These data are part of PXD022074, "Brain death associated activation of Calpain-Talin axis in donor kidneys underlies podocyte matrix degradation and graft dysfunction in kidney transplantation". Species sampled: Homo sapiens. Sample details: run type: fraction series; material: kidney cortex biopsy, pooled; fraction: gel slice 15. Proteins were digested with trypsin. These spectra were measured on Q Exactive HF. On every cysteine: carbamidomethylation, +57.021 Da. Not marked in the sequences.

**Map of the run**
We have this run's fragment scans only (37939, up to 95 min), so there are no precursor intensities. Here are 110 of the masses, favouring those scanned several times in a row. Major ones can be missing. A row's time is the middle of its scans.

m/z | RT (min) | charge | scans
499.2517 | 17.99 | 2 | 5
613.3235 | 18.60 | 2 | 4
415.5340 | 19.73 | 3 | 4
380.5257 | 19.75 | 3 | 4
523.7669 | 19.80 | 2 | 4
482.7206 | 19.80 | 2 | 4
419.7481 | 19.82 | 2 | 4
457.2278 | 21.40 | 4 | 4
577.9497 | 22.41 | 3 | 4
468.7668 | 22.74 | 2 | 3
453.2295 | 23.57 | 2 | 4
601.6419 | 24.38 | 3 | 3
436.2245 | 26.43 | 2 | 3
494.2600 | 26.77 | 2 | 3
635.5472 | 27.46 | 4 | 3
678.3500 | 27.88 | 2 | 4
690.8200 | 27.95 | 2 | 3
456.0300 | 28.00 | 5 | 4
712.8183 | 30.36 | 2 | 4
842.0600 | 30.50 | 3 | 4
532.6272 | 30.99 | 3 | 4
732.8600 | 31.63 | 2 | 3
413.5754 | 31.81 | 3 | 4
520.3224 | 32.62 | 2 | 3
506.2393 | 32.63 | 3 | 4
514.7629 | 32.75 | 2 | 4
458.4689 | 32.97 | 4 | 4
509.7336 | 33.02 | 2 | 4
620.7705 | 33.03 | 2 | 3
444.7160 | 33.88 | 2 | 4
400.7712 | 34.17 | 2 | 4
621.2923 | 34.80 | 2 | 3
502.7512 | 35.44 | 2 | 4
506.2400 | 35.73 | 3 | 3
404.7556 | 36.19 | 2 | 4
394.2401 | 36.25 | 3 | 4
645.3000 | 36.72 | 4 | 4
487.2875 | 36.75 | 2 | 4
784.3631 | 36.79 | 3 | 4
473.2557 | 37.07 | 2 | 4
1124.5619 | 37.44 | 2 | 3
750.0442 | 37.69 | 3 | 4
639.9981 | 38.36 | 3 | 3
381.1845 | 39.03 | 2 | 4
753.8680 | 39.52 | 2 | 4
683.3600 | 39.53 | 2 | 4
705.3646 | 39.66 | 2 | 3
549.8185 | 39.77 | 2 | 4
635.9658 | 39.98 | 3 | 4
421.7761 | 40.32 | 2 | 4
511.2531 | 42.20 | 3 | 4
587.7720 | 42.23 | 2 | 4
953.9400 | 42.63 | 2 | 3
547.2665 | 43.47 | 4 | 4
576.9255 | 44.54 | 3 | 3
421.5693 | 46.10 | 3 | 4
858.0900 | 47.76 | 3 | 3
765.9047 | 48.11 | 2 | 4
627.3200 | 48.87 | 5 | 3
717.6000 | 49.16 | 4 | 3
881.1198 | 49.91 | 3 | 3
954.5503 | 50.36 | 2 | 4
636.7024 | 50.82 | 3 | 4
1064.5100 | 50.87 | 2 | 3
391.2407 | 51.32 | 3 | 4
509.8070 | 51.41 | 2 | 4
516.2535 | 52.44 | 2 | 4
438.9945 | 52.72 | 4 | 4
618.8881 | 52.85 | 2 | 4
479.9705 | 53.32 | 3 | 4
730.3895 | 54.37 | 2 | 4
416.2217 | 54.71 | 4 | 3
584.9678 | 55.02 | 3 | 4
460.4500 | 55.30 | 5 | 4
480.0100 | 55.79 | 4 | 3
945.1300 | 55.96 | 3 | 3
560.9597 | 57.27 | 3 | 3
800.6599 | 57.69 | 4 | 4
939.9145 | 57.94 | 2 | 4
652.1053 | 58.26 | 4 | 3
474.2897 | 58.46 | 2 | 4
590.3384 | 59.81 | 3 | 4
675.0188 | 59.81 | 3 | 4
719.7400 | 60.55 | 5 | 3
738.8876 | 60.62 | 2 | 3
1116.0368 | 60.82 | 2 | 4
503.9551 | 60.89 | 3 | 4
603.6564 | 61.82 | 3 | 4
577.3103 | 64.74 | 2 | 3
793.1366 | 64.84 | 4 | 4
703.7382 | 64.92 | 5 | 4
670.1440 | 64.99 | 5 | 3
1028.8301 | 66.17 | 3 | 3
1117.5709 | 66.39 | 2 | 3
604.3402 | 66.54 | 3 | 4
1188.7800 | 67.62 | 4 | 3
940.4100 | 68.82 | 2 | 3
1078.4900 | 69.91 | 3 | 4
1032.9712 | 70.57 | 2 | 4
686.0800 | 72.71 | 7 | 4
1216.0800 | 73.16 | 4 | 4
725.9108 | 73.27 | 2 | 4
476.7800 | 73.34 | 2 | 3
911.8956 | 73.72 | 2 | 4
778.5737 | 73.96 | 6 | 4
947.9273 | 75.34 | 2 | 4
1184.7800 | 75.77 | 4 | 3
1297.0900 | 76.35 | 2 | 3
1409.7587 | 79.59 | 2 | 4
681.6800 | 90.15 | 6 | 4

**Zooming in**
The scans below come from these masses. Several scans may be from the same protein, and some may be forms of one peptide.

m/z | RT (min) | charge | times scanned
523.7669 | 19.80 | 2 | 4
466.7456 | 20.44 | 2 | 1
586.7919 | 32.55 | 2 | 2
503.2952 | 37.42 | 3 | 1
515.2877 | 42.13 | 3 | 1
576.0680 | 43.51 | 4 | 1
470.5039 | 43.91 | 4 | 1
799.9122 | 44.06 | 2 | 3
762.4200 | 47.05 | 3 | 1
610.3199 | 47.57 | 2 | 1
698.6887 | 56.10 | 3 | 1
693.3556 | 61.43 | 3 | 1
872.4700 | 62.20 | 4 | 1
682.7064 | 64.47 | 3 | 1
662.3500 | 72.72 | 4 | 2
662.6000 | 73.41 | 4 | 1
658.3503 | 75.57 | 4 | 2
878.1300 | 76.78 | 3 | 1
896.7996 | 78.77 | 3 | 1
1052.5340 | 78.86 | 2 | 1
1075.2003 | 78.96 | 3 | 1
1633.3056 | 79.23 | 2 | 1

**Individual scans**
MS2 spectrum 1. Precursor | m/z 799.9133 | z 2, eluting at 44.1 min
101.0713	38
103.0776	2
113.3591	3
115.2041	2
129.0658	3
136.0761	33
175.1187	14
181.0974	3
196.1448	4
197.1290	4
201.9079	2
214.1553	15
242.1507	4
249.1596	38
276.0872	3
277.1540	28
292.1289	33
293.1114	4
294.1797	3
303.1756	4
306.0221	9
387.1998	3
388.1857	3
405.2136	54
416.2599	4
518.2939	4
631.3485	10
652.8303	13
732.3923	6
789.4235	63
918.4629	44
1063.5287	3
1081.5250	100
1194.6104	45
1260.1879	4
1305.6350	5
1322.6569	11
Top candidate: IYQIYEGTSQIQR, probability 99%
Source protein: Medium-chain specific acyl-CoA dehydrogenase, mitochondrial (ACADM, P11310)
Annotated peaks: imm Q at 101.0713, imm Y at 136.0761, y1 at 175.1187, internal-QI-CO at 214.1553, internal-QI at 242.1507, a2 at 249.1596, b2 at 277.1540, internal-YQ at 292.1289, internal-YE at 293.1114, y2 at 303.1756, b3-H2O at 387.1998, b3-NH3 at 388.1857, b3 at 405.2136, y3 at 416.2599, b4 at 518.2939, y5 at 631.3485, y11-H2O 2+ at 652.8303, y6 at 732.3923, y7 at 789.4235, y8 at 918.4629, y9-H2O at 1063.5287, y9 at 1081.5250, y10 at 1194.6104, y11-NH3 at 1305.6350, y11 at 1322.6569

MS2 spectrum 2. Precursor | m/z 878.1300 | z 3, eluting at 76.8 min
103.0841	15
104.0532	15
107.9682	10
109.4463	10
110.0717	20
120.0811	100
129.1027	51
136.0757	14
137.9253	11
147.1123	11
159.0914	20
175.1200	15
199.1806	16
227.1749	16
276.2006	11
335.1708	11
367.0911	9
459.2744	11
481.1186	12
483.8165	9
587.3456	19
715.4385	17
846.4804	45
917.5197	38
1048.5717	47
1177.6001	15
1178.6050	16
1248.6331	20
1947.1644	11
Top candidate: LLVEHQAISFMLAEMAMKVELAR via the M+2 peak, probability 60%; or LLVEHQ[+0.9840]AISFMLAEMAMKVELAR via the M+1 peak, probability 25%
The extra dalton could be deamidation or an isotope peak.
Source protein: Medium-chain specific acyl-CoA dehydrogenase, mitochondrial (ACADM, P11310)
Annotated peaks, assuming the first: imm M at 104.0532, imm H at 110.0717, imm F at 120.0811, y1 at 175.1200, a2 at 199.1806, b2 at 227.1749, y8 2+ at 459.2744, y5 at 587.3456, y6 at 715.4385, y7 at 846.4804, y8 at 917.5197, y9 at 1048.5717, y10 at 1177.6001, y10 isotope at 1178.6050, y11 at 1248.6331

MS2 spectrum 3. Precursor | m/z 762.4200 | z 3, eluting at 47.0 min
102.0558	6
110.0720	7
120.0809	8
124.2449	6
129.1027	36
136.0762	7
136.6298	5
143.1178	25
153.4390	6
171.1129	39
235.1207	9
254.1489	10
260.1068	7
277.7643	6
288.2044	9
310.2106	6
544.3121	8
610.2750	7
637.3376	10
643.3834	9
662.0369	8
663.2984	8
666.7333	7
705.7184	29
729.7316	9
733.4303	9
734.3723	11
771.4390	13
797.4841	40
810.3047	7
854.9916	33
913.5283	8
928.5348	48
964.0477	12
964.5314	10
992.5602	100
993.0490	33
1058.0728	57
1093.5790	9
Top candidate: VAMGAFDKTRPVVAAGAVGLAQR, probability 99%
Source protein: Medium-chain specific acyl-CoA dehydrogenase, mitochondrial (ACADM, P11310)
Annotated peaks: imm F at 120.0809, a2 at 143.1178, b2 at 171.1129, internal-AMG at 260.1068, y5 at 544.3121, b12 2+ at 637.3376, y6 at 643.3834, y20 3+ at 662.0369, y21 3+ at 705.7184, y15 2+ at 733.4303, y8 at 771.4390, y16 2+ at 797.4841, y17 2+ at 854.9916, y10 at 913.5283, y18 2+ at 928.5348, y19 2+ at 964.0477, y20 2+ at 992.5602, y21 2+ at 1058.0728, y22 2+ at 1093.5790

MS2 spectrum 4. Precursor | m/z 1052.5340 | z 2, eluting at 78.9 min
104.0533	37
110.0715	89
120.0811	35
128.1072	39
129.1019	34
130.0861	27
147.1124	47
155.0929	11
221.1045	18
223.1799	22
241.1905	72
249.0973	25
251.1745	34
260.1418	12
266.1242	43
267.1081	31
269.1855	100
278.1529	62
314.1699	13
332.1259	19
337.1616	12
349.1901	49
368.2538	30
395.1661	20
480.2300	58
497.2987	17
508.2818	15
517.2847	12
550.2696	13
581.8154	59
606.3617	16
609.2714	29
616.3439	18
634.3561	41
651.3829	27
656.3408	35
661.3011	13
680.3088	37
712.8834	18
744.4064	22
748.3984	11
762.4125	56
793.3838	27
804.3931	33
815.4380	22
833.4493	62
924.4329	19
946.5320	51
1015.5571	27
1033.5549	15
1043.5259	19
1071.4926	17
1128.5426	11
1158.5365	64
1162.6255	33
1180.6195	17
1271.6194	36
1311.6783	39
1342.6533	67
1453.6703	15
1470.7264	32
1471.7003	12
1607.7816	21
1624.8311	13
Top candidate: [+42.0106]-LLVEHQAISFMLAEMAMK, probability 80%
Source protein: Medium-chain specific acyl-CoA dehydrogenase, mitochondrial (ACADM, P11310), if the peptide is right
Annotated peaks: imm M at 104.0533, imm H at 110.0715, imm F at 120.0811, a1 at 128.1072, y1-H2O at 129.1019, y1-NH3 at 130.0861, y1 at 147.1124, a2 at 241.1905, internal-EH-H2O at 249.0973, b2-H2O at 251.1745, y2-H2O at 260.1418, internal-HQ at 266.1242, internal-EH at 267.1081, b2 at 269.1855, y2 at 278.1529, internal-LAE at 314.1699, internal-AEM at 332.1259, internal-HQA at 337.1616, y3 at 349.1901, b3 at 368.2538, internal-EHQ at 395.1661, y4 at 480.2300, b4 at 497.2987, b9-H2O 2+ at 508.2818, b9 2+ at 517.2847, b10-H2O 2+ at 581.8154, a5 at 606.3617, y5 at 609.2714, b5-H2O at 616.3439, b5 at 634.3561, b11 2+ at 656.3408, y6 at 680.3088, b12 2+ at 712.8834, b6-H2O at 744.4064, b13 2+ at 748.3984, b6 at 762.4125, y7 at 793.3838, y14 2+ at 804.3931, b7-H2O at 815.4380, b7 at 833.4493, y8 at 924.4329, b8 at 946.5320, b9-H2O at 1015.5571, b9 at 1033.5549, prec-H2O 2+ at 1043.5259, y9 at 1071.4926, y10 at 1158.5365, b10-H2O at 1162.6255, b10 at 1180.6195, y11 at 1271.6194, b11 at 1311.6783, y12 at 1342.6533, y13-NH3 at 1453.6703, y13 at 1470.7264, y14 at 1607.7816, b14 at 1624.8311

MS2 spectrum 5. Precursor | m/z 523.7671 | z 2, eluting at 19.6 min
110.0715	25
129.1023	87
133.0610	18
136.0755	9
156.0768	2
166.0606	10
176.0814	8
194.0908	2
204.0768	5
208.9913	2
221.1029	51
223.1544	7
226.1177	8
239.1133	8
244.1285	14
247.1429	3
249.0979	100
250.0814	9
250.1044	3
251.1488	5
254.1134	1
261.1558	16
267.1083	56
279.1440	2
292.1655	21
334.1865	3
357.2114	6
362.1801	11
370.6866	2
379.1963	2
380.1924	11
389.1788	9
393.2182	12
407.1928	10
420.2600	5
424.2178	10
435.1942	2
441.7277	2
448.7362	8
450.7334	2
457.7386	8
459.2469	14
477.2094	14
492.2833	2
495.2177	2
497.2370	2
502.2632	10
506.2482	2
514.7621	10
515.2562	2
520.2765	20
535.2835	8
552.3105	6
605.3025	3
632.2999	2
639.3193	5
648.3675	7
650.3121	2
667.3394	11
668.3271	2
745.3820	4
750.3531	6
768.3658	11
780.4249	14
Top candidate: EHIDKYKN, probability 99%
Source protein: Medium-chain specific acyl-CoA dehydrogenase, mitochondrial (ACADM, P11310)
Annotated peaks: imm H at 110.0715, y1 at 133.0610, imm Y at 136.0755, internal-HI-CO at 223.1544, a2 at 239.1133, y2-NH3 at 244.1285, b2-H2O at 249.0979, internal-HI at 251.1488, y2 at 261.1558, b2 at 267.1083, internal-KY at 292.1655, internal-IDK at 357.2114, b3-H2O at 362.1801, b3 at 380.1924, y3-NH3 at 407.1928, internal-KYK at 420.2600, y3 at 424.2178, b7-H2O 2+ at 448.7362, y7-NH3 2+ at 450.7334, b7 2+ at 457.7386, y7 2+ at 459.2469, b4-H2O at 477.2094, b4 at 495.2177, prec-H2O 2+ at 514.7621, prec-NH3 2+ at 515.2562, internal-IDKY at 520.2765, y4-NH3 at 535.2835, y4 at 552.3105, b5-H2O at 605.3025, y5-NH3 at 650.3121, y5 at 667.3394, b6-H2O at 768.3658, y6 at 780.4249

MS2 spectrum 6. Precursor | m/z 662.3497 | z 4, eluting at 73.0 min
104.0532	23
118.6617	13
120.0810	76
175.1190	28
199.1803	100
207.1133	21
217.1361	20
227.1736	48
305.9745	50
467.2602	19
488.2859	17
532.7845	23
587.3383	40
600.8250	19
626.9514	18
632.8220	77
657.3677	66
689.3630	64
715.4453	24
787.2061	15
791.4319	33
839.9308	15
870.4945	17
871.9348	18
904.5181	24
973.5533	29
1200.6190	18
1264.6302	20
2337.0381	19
Top candidate: LLVEHQAISFMLAEMAM[+15.9949]KVELAR, probability 80%; or LLVEHQAISFMLAEM[+15.9949]AMKVELAR, probability 10%
Too few site-determining ions to place the modification firmly.
Source protein: Medium-chain specific acyl-CoA dehydrogenase, mitochondrial (ACADM, P11310)
Annotated peaks, assuming the first: imm M at 104.0532, imm F at 120.0810, y1 at 175.1190, a2 at 199.1803, b2 at 227.1736, y8 2+ at 467.2602, y4 at 488.2859, y9 2+ at 532.7845, y11-CH4SO 2+ at 600.8250, y11 2+ at 632.8220, y12-CH4SO 2+ at 657.3677, y12 2+ at 689.3630, y6 at 715.4453, b7 at 791.4319, y15-CH4SO 2+ at 839.9308, y15 2+ at 871.9348, b8 at 904.5181, b9-H2O at 973.5533, y11 at 1264.6302

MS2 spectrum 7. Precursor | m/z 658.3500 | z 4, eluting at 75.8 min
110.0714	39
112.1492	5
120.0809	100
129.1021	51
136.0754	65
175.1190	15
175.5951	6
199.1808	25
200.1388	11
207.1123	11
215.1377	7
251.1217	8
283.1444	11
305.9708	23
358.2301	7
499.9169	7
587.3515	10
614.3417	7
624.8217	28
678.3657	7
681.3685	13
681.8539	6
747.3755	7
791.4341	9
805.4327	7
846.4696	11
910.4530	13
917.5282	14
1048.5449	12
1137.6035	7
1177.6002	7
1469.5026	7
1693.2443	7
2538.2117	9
Top candidate: LLVEHQAISFMLAEMAMKVELAR, probability 90%
Source protein: Medium-chain specific acyl-CoA dehydrogenase, mitochondrial (ACADM, P11310)
Annotated peaks: imm H at 110.0714, imm F at 120.0809, y1 at 175.1190, a2 at 199.1808, y6 2+ at 358.2301, y5 at 587.3515, y11 2+ at 624.8217, y12 2+ at 681.3685, b7 at 791.4341, y8 at 917.5282, y9 at 1048.5449, y10 at 1177.6002

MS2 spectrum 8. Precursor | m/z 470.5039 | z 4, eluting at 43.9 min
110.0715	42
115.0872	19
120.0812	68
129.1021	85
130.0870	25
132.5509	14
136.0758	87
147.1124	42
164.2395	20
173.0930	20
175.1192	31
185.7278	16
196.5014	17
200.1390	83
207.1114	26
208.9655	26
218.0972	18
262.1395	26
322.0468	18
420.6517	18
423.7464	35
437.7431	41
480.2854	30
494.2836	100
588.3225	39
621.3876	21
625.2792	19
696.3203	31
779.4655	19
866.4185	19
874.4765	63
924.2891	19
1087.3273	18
Top candidate: KFAREEIIPVAAEYDK, probability 90%
Source protein: Medium-chain specific acyl-CoA dehydrogenase, mitochondrial (ACADM, P11310)
Annotated peaks: imm F at 120.0812, y1-H2O at 129.1021, y1-NH3 at 130.0870, imm Y at 136.0758, y1 at 147.1124, y2 at 262.1395, b7 2+ at 437.7431, b8 2+ at 494.2836, y5 at 625.2792, y6 at 696.3203, b7 at 874.4765

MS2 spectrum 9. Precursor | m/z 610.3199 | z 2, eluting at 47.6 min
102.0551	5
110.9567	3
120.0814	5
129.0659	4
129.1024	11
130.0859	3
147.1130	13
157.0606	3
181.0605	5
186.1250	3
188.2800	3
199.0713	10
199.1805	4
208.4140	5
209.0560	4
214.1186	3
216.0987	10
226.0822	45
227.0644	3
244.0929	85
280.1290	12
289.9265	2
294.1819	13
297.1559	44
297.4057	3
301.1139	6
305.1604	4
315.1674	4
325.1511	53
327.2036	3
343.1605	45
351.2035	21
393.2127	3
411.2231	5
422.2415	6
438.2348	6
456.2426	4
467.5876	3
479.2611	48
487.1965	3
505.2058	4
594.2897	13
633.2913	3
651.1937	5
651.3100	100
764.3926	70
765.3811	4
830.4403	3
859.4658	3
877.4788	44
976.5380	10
Top candidate: ENVLIGDGAGFK, probability 99%
Source protein: Medium-chain specific acyl-CoA dehydrogenase, mitochondrial (ACADM, P11310)
Annotated peaks: a1 at 102.0551, imm F at 120.0814, internal-GA at 129.0659, y1-H2O at 129.1024, y1-NH3 at 130.0859, y1 at 147.1130, internal-NV-CO at 186.1250, internal-NV at 214.1186, a2 at 216.0987, b2-H2O at 226.0822, b2-NH3 at 227.0644, b2 at 244.0929, y2 at 294.1819, internal-GDGA at 301.1139, a3 at 315.1674, b3-H2O at 325.1511, internal-NVL at 327.2036, b3 at 343.1605, y3 at 351.2035, y4 at 422.2415, b4-H2O at 438.2348, b4 at 456.2426, y5 at 479.2611, y6 at 594.2897, y7 at 651.3100, y8 at 764.3926, y9-H2O at 859.4658, y9 at 877.4788, y10 at 976.5380

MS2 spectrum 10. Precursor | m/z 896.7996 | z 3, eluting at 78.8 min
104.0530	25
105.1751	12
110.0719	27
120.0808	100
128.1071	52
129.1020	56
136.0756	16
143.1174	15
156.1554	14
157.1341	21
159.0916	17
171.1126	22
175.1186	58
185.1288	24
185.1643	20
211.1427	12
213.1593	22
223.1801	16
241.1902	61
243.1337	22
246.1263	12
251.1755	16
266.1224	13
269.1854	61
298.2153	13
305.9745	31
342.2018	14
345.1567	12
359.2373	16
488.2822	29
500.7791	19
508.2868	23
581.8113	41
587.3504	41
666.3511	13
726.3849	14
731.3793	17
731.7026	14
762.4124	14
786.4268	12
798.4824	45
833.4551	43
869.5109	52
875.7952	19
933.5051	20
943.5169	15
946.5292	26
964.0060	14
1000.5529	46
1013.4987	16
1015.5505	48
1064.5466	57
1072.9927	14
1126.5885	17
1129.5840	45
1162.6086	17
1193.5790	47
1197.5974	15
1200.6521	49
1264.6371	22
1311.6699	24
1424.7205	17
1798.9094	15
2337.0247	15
Top candidate: [+42.0106]-LLVEHQAISFMLAEMAM[+15.9949]KVELAR, probability 70%
Source protein: Medium-chain specific acyl-CoA dehydrogenase, mitochondrial (ACADM, P11310), if the peptide is right
Annotated peaks: imm M at 104.0530, imm H at 110.0719, imm F at 120.0808, a1 at 128.1071, internal-AI-CO at 157.1341, y1 at 175.1186, internal-AI at 185.1288, internal-LV-CO at 185.1643, internal-LV at 213.1593, a2 at 241.1902, internal-EL at 243.1337, b2-H2O at 251.1755, internal-HQ at 266.1224, b2 at 269.1854, internal-LVE at 342.2018, y3 at 359.2373, y4 at 488.2822, b9-H2O 2+ at 508.2868, b10-H2O 2+ at 581.8113, y5 at 587.3504, b6 at 762.4124, y7-CH4SO at 798.4824, b7 at 833.4551, y8 at 933.5051, b8 at 946.5292, y17 2+ at 964.0060, y9-CH4SO at 1000.5529, b9-H2O at 1015.5505, y9 at 1064.5466, b10-H2O at 1162.6086, y10 at 1193.5790, y11 at 1264.6371, b11 at 1311.6699

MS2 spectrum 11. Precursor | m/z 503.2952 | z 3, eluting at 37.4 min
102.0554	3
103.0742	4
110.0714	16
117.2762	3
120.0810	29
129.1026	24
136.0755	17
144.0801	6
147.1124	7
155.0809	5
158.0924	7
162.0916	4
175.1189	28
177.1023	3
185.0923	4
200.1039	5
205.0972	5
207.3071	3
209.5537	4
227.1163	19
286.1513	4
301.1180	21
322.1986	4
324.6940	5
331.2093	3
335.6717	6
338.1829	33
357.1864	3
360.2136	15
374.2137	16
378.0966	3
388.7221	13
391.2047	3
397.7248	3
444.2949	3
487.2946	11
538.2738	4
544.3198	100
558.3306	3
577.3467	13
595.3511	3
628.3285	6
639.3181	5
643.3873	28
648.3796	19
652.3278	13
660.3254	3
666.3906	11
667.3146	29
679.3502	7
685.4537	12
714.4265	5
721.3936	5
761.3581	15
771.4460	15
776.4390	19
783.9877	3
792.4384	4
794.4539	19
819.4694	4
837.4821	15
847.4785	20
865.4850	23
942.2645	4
Against scan 3, this peptide measures about 777.37 Da lighter. The peaks in common include scan 3's y5, y6 and y8.
Top candidate: [+42.0106]-TRPVVAAGAVGLAQR, probability 80%
Source protein: Medium-chain specific acyl-CoA dehydrogenase, mitochondrial (ACADM, P11310), if the peptide is right
Annotated peaks: y1-NH3 at 158.0924, y1 at 175.1189, internal-AQ at 200.1039, y2-NH3 at 286.1513, y6 2+ at 322.1986, b6-H2O 2+ at 324.6940, y3-NH3 at 357.1864, b7-H2O 2+ at 360.2136, y3 at 374.2137, b8-H2O 2+ at 388.7221, b8 2+ at 397.7248, y4 at 487.2946, y5 at 544.3198, b5-H2O at 577.3467, b5 at 595.3511, y6 at 643.3873, b6-H2O at 648.3796, b6 at 666.3906, y7 at 714.4265, y8 at 771.4460, b8-H2O at 776.4390, b8 at 794.4539, b9-H2O at 847.4785, b9 at 865.4850

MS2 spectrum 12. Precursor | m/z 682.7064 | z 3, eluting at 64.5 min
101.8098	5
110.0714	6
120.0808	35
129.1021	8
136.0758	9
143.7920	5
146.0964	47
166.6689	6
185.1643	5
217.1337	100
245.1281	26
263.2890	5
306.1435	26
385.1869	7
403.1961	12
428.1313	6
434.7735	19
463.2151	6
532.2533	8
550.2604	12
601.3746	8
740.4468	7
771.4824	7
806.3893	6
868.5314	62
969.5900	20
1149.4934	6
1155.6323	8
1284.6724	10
Top candidate: [+26.0157]-AFTGFIVEADTPGIQIGRK, probability 85%
Source protein: Medium-chain specific acyl-CoA dehydrogenase, mitochondrial (ACADM, P11310)
Annotated peaks: imm F at 120.0808, y1-H2O at 129.1021, a2 at 217.1337, b2 at 245.1281, internal-FTG at 306.1435, b4-H2O at 385.1869, b4 at 403.1961, y8 2+ at 434.7735, b5-H2O at 532.2533, b5 at 550.2604, y5 at 601.3746, y7 at 771.4824, y8 at 868.5314, y9 at 969.5900, y11 at 1155.6323, y12 at 1284.6724

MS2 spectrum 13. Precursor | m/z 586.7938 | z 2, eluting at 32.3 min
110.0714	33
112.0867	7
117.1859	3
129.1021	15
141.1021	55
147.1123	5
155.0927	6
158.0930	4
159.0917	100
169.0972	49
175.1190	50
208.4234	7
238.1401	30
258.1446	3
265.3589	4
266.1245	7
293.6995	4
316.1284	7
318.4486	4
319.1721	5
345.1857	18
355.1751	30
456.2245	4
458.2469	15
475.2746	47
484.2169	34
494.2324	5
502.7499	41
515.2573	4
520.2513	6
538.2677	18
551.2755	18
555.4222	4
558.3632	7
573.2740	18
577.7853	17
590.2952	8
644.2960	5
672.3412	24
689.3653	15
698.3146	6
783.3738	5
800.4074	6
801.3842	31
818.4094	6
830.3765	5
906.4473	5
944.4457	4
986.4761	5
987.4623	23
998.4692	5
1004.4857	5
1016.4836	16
Top candidate: [+26.0157]-AAWEVDSGRR, probability 90%
Source protein: Medium-chain specific acyl-CoA dehydrogenase, mitochondrial (ACADM, P11310)
Annotated peaks: imm R-NH3 at 112.0867, a2 at 141.1021, y1-NH3 at 158.0930, imm W at 159.0917, b2 at 169.0972, y1 at 175.1190, internal-WE at 316.1284, y6 2+ at 345.1857, b3 at 355.1751, a4 at 456.2245, y4-NH3 at 458.2469, y4 at 475.2746, b4 at 484.2169, y8-NH3 2+ at 494.2324, y8 2+ at 502.7499, y9 2+ at 538.2677, y5-NH3 at 573.2740, prec-H2O 2+ at 577.7853, y5 at 590.2952, y6-NH3 at 672.3412, y6 at 689.3653, b6 at 698.3146, y7-H2O at 800.4074, y7-NH3 at 801.3842, y7 at 818.4094, y8-H2O at 986.4761, y8-NH3 at 987.4623, b9 at 998.4692, y8 at 1004.4857

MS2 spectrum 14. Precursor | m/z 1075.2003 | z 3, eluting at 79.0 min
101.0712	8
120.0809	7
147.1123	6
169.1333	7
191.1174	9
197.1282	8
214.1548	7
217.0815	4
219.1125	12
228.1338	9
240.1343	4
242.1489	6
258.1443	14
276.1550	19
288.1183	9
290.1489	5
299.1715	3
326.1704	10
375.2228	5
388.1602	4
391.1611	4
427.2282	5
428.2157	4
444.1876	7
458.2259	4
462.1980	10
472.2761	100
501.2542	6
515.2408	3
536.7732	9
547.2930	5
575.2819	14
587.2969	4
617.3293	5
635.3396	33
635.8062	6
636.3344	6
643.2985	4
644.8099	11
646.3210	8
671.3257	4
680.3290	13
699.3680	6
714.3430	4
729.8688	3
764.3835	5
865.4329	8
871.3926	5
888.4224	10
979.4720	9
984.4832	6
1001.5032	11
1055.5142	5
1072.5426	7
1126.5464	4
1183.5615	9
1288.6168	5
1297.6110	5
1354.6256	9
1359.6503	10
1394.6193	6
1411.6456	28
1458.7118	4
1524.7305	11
Top candidate: AFAGDIANQLATDAVQILGGNGFNTEYPVEK, probability 99%
Source protein: Medium-chain specific acyl-CoA dehydrogenase, mitochondrial (ACADM, P11310)
Annotated peaks: imm Q at 101.0712, imm F at 120.0809, y1 at 147.1123, internal-PV-CO at 169.1333, a2 at 191.1174, internal-PV at 197.1282, internal-QL-CO at 214.1548, internal-TD at 217.0815, b2 at 219.1125, internal-VQ at 228.1338, internal-QL at 242.1489, y2-H2O at 258.1443, y2 at 276.1550, internal-ATD at 288.1183, b3 at 290.1489, internal-IAN at 299.1715, internal-PVE at 326.1704, y3 at 375.2228, internal-FAGD at 391.1611, internal-IANQ at 427.2282, b5-H2O at 444.1876, b5 at 462.1980, y4 at 472.2761, b6 at 575.2819, y5-H2O at 617.3293, y5 at 635.3396, b7 at 646.3210, y6 at 764.3835, y7 at 865.4329, b9-NH3 at 871.3926, b9 at 888.4224, y8 at 979.4720, b10-NH3 at 984.4832, b10 at 1001.5032, b11-NH3 at 1055.5142, b11 at 1072.5426, y9 at 1126.5464, y10 at 1183.5615, b13 at 1288.6168, y11 at 1297.6110, y12 at 1354.6256, b14 at 1359.6503, y13-NH3 at 1394.6193, y13 at 1411.6456, b15 at 1458.7118, y14 at 1524.7305

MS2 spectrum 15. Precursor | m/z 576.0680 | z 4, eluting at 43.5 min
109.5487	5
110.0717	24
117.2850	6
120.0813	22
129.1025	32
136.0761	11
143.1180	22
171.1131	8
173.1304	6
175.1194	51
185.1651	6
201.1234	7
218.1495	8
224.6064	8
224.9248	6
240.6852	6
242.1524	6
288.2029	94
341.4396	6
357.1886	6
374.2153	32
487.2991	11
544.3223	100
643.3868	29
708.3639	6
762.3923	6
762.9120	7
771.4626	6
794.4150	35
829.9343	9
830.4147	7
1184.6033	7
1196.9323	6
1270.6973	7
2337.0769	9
Relative to scan 3, this peptide measures about 16.00 Da heavier. Shared peaks include that scan's b2, y5 and y6.
Top candidate: VAM[+15.9949]GAFDKTRPVVAAGAVGLAQR, probability 90%
Source protein: Medium-chain specific acyl-CoA dehydrogenase, mitochondrial (ACADM, P11310)
Annotated peaks: imm F at 120.0813, a2 at 143.1180, b2 at 171.1131, y1 at 175.1194, internal-VAA at 242.1524, y3-NH3 at 357.1886, y3 at 374.2153, y4 at 487.2991, y5 at 544.3223, y6 at 643.3868, b16 2+ at 794.4150, b17 2+ at 829.9343

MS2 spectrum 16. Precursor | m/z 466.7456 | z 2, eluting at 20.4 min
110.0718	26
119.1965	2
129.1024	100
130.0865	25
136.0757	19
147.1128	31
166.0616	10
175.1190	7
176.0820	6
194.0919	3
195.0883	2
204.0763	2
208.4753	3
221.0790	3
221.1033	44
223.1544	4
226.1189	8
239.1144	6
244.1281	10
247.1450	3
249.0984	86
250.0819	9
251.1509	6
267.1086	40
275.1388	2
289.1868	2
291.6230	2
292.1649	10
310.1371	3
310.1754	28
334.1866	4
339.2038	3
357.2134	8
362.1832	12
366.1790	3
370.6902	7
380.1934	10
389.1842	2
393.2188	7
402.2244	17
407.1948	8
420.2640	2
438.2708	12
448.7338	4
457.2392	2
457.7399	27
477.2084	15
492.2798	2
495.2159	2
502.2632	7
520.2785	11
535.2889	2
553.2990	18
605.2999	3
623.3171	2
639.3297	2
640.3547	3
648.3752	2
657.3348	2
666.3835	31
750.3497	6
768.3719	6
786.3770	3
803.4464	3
Against scan 5, this peptide measures about 114.04 Da lighter. Shared peaks include that scan's b2, b3 and b4. Shifted by that mass: that scan's y2 to 147.1128 (y1 here), y3 to 310.1754 (y2 here), y4 to 438.2708 (y3 here), y5 to 553.2990 (y4 here), y6 to 666.3835 (y5 here).
Top candidate: EHIDKYK, probability 99%
Source protein: Medium-chain specific acyl-CoA dehydrogenase, mitochondrial (ACADM, P11310)
Annotated peaks: imm H at 110.0718, y1-H2O at 129.1024, y1-NH3 at 130.0865, imm Y at 136.0757, y1 at 147.1128, internal-HI-CO at 223.1544, a2 at 239.1144, internal-DK at 244.1281, b2-H2O at 249.0984, internal-HI at 251.1509, b2 at 267.1086, y2-H2O at 292.1649, y2 at 310.1754, internal-IDK at 357.2134, b3-H2O at 362.1832, internal-HID at 366.1790, b3 at 380.1934, y6-H2O 2+ at 393.2188, y6 2+ at 402.2244, internal-DKY at 407.1948, y3-H2O at 420.2640, y3 at 438.2708, prec-H2O 2+ at 457.7399, b4-H2O at 477.2084, b4 at 495.2159, internal-IDKY at 520.2785, y4-H2O at 535.2889, y4 at 553.2990, b5-H2O at 605.2999, b5 at 623.3171, y5-H2O at 648.3752, y5 at 666.3835, b6-H2O at 768.3719, b6 at 786.3770, y6 at 803.4464

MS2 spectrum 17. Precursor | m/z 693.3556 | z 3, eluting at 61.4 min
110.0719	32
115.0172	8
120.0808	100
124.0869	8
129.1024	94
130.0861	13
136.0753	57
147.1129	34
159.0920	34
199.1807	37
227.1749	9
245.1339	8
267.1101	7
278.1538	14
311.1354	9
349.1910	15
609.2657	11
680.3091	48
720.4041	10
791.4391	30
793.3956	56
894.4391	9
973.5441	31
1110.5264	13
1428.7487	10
Top candidate: LLVEHQAISFM[+15.9949]LAEMAMK, probability 99%
Source protein: Medium-chain specific acyl-CoA dehydrogenase, mitochondrial (ACADM, P11310)
Annotated peaks: imm H at 110.0719, imm F at 120.0808, y1-H2O at 129.1024, y1-NH3 at 130.0861, y1 at 147.1129, a2 at 199.1807, b2 at 227.1749, internal-EH at 267.1101, y2 at 278.1538, y3 at 349.1910, y6 at 680.3091, b6 at 720.4041, b7 at 791.4391, y7 at 793.3956, b9-H2O at 973.5441, y10-CH4SO at 1110.5264

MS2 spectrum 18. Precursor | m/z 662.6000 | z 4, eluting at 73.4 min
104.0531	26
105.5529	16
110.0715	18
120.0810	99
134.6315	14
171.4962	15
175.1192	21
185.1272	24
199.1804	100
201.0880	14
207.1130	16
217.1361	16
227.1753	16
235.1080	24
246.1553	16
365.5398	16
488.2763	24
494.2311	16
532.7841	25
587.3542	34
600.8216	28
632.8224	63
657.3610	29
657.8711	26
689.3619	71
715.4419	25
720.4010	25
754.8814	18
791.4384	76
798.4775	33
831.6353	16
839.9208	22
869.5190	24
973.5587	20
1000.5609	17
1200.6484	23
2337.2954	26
Top candidate: LLVEHQAISFMLAEM[+15.9949]AMKVELAR via the M+1 peak, probability 60%; or LLVEHQAISFMLAEMAM[+15.9949]KVELAR via the M+1 peak, probability 40%
Too few site-determining ions to place the modification firmly.
Source protein: Medium-chain specific acyl-CoA dehydrogenase, mitochondrial (ACADM, P11310)
Annotated peaks, assuming the first: imm M at 104.0531, imm H at 110.0715, imm F at 120.0810, y1 at 175.1192, internal-AI at 185.1272, a2 at 199.1804, internal-AE at 201.0880, internal-SF-CO at 207.1130, b2 at 227.1753, internal-SF at 235.1080, y2 at 246.1553, y4 at 488.2763, internal-VEHQ at 494.2311, y9 2+ at 532.7841, y5 at 587.3542, y11-CH4SO 2+ at 600.8216, y11 2+ at 632.8224, y12-CH4SO 2+ at 657.3610, y12 2+ at 689.3619, y6 at 715.4419, b6 at 720.4010, y13 2+ at 754.8814, b7 at 791.4384, b9-H2O at 973.5587, y9-CH4SO at 1000.5609

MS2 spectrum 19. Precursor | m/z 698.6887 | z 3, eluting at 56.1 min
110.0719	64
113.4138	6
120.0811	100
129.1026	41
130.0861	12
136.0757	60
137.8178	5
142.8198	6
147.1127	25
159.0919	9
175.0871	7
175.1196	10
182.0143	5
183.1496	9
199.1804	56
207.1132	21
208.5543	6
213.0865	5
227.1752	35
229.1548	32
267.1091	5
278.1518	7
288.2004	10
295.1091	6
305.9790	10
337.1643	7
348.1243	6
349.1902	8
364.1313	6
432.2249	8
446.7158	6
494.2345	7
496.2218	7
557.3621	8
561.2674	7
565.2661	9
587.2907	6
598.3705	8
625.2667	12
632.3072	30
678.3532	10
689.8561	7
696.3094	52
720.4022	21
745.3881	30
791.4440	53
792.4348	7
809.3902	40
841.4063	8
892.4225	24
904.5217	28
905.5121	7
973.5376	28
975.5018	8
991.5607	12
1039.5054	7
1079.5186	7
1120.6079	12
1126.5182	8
Relative to scan 17, the neutral mass is about 16.00 Da heavier. Recurring here: that scan's b2, b6, b7, y1, y2 and y3. Moved by the same mass: that scan's y6 to 696.3094, y7 to 809.3902.
Top candidate: LLVEHQAISFM[+15.9949]LAEM[+15.9949]AMK, probability 98%
Source protein: Medium-chain specific acyl-CoA dehydrogenase, mitochondrial (ACADM, P11310)
Annotated peaks: imm H at 110.0719, imm F at 120.0811, y1-H2O at 129.1026, y1-NH3 at 130.0861, y1 at 147.1127, a2 at 199.1804, b2 at 227.1752, internal-EH at 267.1091, y2 at 278.1518, internal-FM[+15.9949] at 295.1091, internal-HQA at 337.1643, internal-AEM[+15.9949] at 348.1243, y3 at 349.1902, y4-CH4SO at 432.2249, internal-VEHQ at 494.2345, y4 at 496.2218, y5-CH4SO at 561.2674, y5 at 625.2667, y6-CH4SO at 632.3072, y6 at 696.3094, b6 at 720.4022, y7-CH4SO at 745.3881, b7 at 791.4440, y7 at 809.3902, y8-CH4SO at 892.4225, b8 at 904.5217, b9-H2O at 973.5376, b9 at 991.5607, b10-H2O at 1120.6079

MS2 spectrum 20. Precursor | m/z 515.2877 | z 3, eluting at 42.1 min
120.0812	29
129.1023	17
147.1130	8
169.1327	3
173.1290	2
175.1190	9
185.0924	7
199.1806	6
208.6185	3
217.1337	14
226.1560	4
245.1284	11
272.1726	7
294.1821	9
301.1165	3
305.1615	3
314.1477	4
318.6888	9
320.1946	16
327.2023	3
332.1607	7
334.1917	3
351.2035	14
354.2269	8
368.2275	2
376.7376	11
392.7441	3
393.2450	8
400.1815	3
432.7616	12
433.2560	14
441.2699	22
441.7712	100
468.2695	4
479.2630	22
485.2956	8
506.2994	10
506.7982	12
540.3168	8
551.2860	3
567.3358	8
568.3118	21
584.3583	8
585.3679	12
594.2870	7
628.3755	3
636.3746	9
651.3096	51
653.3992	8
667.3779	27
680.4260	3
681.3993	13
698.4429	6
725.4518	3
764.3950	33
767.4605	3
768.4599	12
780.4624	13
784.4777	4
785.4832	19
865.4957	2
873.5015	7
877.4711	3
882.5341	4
Compared with scan 9, this peptide measures about 324.22 Da heavier. The peaks in common include scan 9's y1, y2, y3, y5, y6, y7, y8 and y9. Shifted by that mass: scan 9's b2 to 568.3118 (b5 here), b3 to 667.3779 (b6 here), b4 to 780.4624 (b7 here).
Top candidate: VPKENVLIGDGAGFK, probability 99%
Source protein: Medium-chain specific acyl-CoA dehydrogenase, mitochondrial (ACADM, P11310)
Annotated peaks: imm F at 120.0812, y1-H2O at 129.1023, y1 at 147.1130, a2 at 169.1327, y2 at 294.1821, internal-GDGA at 301.1165, internal-NVL at 327.2023, b6 2+ at 334.1917, y3 at 351.2035, y5 at 479.2630, a5 at 540.3168, b5-NH3 at 551.2860, b5 at 568.3118, y6 at 594.2870, y7 at 651.3096, b6 at 667.3779, y8 at 764.3950, b7 at 780.4624, y9 at 877.4711

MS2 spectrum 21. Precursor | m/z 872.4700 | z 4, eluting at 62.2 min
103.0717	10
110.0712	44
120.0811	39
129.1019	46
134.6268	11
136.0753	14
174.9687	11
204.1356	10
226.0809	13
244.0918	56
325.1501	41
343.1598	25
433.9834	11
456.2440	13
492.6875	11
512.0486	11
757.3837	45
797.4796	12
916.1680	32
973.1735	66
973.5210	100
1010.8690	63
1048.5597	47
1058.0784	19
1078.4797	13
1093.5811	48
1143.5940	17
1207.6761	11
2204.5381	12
Top candidate: ENVLIGDGAGFKVAMGAFDKTRPVVAAGAVGLAQR via the M+1 peak, probability 60%
Source protein: Medium-chain specific acyl-CoA dehydrogenase, mitochondrial (ACADM, P11310), if the peptide is right
Annotated peaks: imm F at 120.0811, b2-H2O at 226.0809, b2 at 244.0918, b3-H2O at 325.1501, b3 at 343.1598, b4 at 456.2440, y16 2+ at 797.4796, y30 3+ at 973.1735, y31 3+ at 1010.8690, y32 3+ at 1048.5597, y21 2+ at 1058.0784, y22 2+ at 1093.5811

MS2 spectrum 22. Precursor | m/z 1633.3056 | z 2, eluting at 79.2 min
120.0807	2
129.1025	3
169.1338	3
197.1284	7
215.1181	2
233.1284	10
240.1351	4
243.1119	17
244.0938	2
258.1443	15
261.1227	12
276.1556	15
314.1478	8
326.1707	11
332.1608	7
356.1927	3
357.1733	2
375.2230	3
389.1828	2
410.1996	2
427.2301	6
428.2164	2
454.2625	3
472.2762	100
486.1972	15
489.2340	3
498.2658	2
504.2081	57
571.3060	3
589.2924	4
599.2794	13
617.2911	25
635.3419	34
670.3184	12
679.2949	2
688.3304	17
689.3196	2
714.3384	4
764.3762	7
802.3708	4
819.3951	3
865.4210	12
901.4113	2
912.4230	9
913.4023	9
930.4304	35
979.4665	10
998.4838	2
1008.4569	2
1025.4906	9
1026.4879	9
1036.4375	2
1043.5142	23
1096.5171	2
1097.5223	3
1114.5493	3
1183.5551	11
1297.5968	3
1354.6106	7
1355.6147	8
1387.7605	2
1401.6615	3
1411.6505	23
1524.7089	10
Relative to scan 14, this peptide measures about 42.02 Da heavier. Shared peaks include scan 14's y6, y7, y8, y10, y11, y12, y13 and y14. Shifted by that mass: scan 14's b2 to 261.1227, b3 to 332.1608, b5 to 504.2081, b6 to 617.2911, b7 to 688.3304.
Top candidate: [+42.0106]-AFAGDIANQLATDAVQILGGNGFNTEYPVEK, probability 85%
Source protein: Medium-chain specific acyl-CoA dehydrogenase, mitochondrial (ACADM, P11310)
Annotated peaks: imm F at 120.0807, y1-H2O at 129.1025, internal-PV-CO at 169.1338, internal-PV at 197.1284, a2 at 233.1284, b2-H2O at 243.1119, internal-AGD at 244.0938, y2-H2O at 258.1443, b2 at 261.1227, y2 at 276.1556, b3-H2O at 314.1478, internal-PVE at 326.1707, b3 at 332.1608, internal-NQL at 356.1927, internal-AGDI at 357.1733, y3 at 375.2230, b4 at 389.1828, internal-IANQ at 427.2301, y4-H2O at 454.2625, y4 at 472.2762, b5-H2O at 486.1972, internal-EYPV at 489.2340, b5 at 504.2081, a6 at 589.2924, b6-H2O at 599.2794, b6 at 617.2911, y5 at 635.3419, b7-H2O at 670.3184, b7 at 688.3304, y6 at 764.3762, b8 at 802.3708, y7 at 865.4210, b9-H2O at 912.4230, b9-NH3 at 913.4023, b9 at 930.4304, y8 at 979.4665, b10-H2O at 1025.4906, b10-NH3 at 1026.4879, b10 at 1043.5142, b11-NH3 at 1097.5223, b11 at 1114.5493, y10 at 1183.5551, y11 at 1297.5968, y12 at 1354.6106, y12 isotope at 1355.6147, b14 at 1401.6615, y13 at 1411.6505, y14 at 1524.7089

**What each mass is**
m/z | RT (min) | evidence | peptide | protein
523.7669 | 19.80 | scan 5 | EHIDKYKN | ACADM
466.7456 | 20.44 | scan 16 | EHIDKYK | ACADM
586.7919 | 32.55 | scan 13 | [+26.0157]-AAWEVDSGRR | ACADM
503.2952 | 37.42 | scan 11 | [+42.0106]-TRPVVAAGAVGLAQR (uncertain) | ACADM, if the peptide is right
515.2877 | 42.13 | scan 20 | VPKENVLIGDGAGFK | ACADM
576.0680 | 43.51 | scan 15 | VAM[+15.9949]GAFDKTRPVVAAGAVGLAQR | ACADM
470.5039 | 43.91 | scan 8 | KFAREEIIPVAAEYDK | ACADM
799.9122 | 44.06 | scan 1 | IYQIYEGTSQIQR | ACADM
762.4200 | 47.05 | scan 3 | VAMGAFDKTRPVVAAGAVGLAQR | ACADM
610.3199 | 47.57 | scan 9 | ENVLIGDGAGFK | ACADM
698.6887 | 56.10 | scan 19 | LLVEHQAISFM[+15.9949]LAEM[+15.9949]AMK | ACADM
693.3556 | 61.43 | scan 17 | LLVEHQAISFM[+15.9949]LAEMAMK | ACADM
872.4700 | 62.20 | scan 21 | ENVLIGDGAGFKVAMGAFDKTRPVVAAGAVGLAQR via the M+1 peak (uncertain) | ACADM, if the peptide is right
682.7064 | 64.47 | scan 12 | [+26.0157]-AFTGFIVEADTPGIQIGRK | ACADM
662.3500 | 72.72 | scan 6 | LLVEHQAISFMLAEMAM[+15.9949]KVELAR (site uncertain) | ACADM
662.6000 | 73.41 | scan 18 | LLVEHQAISFMLAEM[+15.9949]AMKVELAR via the M+1 peak (site uncertain) | ACADM
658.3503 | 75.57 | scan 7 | LLVEHQAISFMLAEMAMKVELAR | ACADM
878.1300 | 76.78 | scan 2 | LLVEHQAISFMLAEMAMKVELAR via the M+2 peak (uncertain) | ACADM
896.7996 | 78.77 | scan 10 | [+42.0106]-LLVEHQAISFMLAEMAM[+15.9949]KVELAR (uncertain) | ACADM, if the peptide is right
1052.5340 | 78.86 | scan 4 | [+42.0106]-LLVEHQAISFMLAEMAMK (uncertain) | ACADM, if the peptide is right
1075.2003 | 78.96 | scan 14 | AFAGDIANQLATDAVQILGGNGFNTEYPVEK | ACADM
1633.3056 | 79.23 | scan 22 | [+42.0106]-AFAGDIANQLATDAVQILGGNGFNTEYPVEK | ACADM

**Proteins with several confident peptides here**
- Scans 1, 2, 3, 5, 6, 7, 8, 9, 12, 13, 14, 15, 16, 17, 18, 19, 20 and 22: 12 peptides of Medium-chain specific acyl-CoA dehydrogenase, mitochondrial (ACADM, P11310). These scans cover residues 54-69, 218-236, 257-294, 312-334, 340-349, 359-389, 396-408 and 414-421 of its 421 residues. Scans 4, 10, 11 and 21 may belong here too.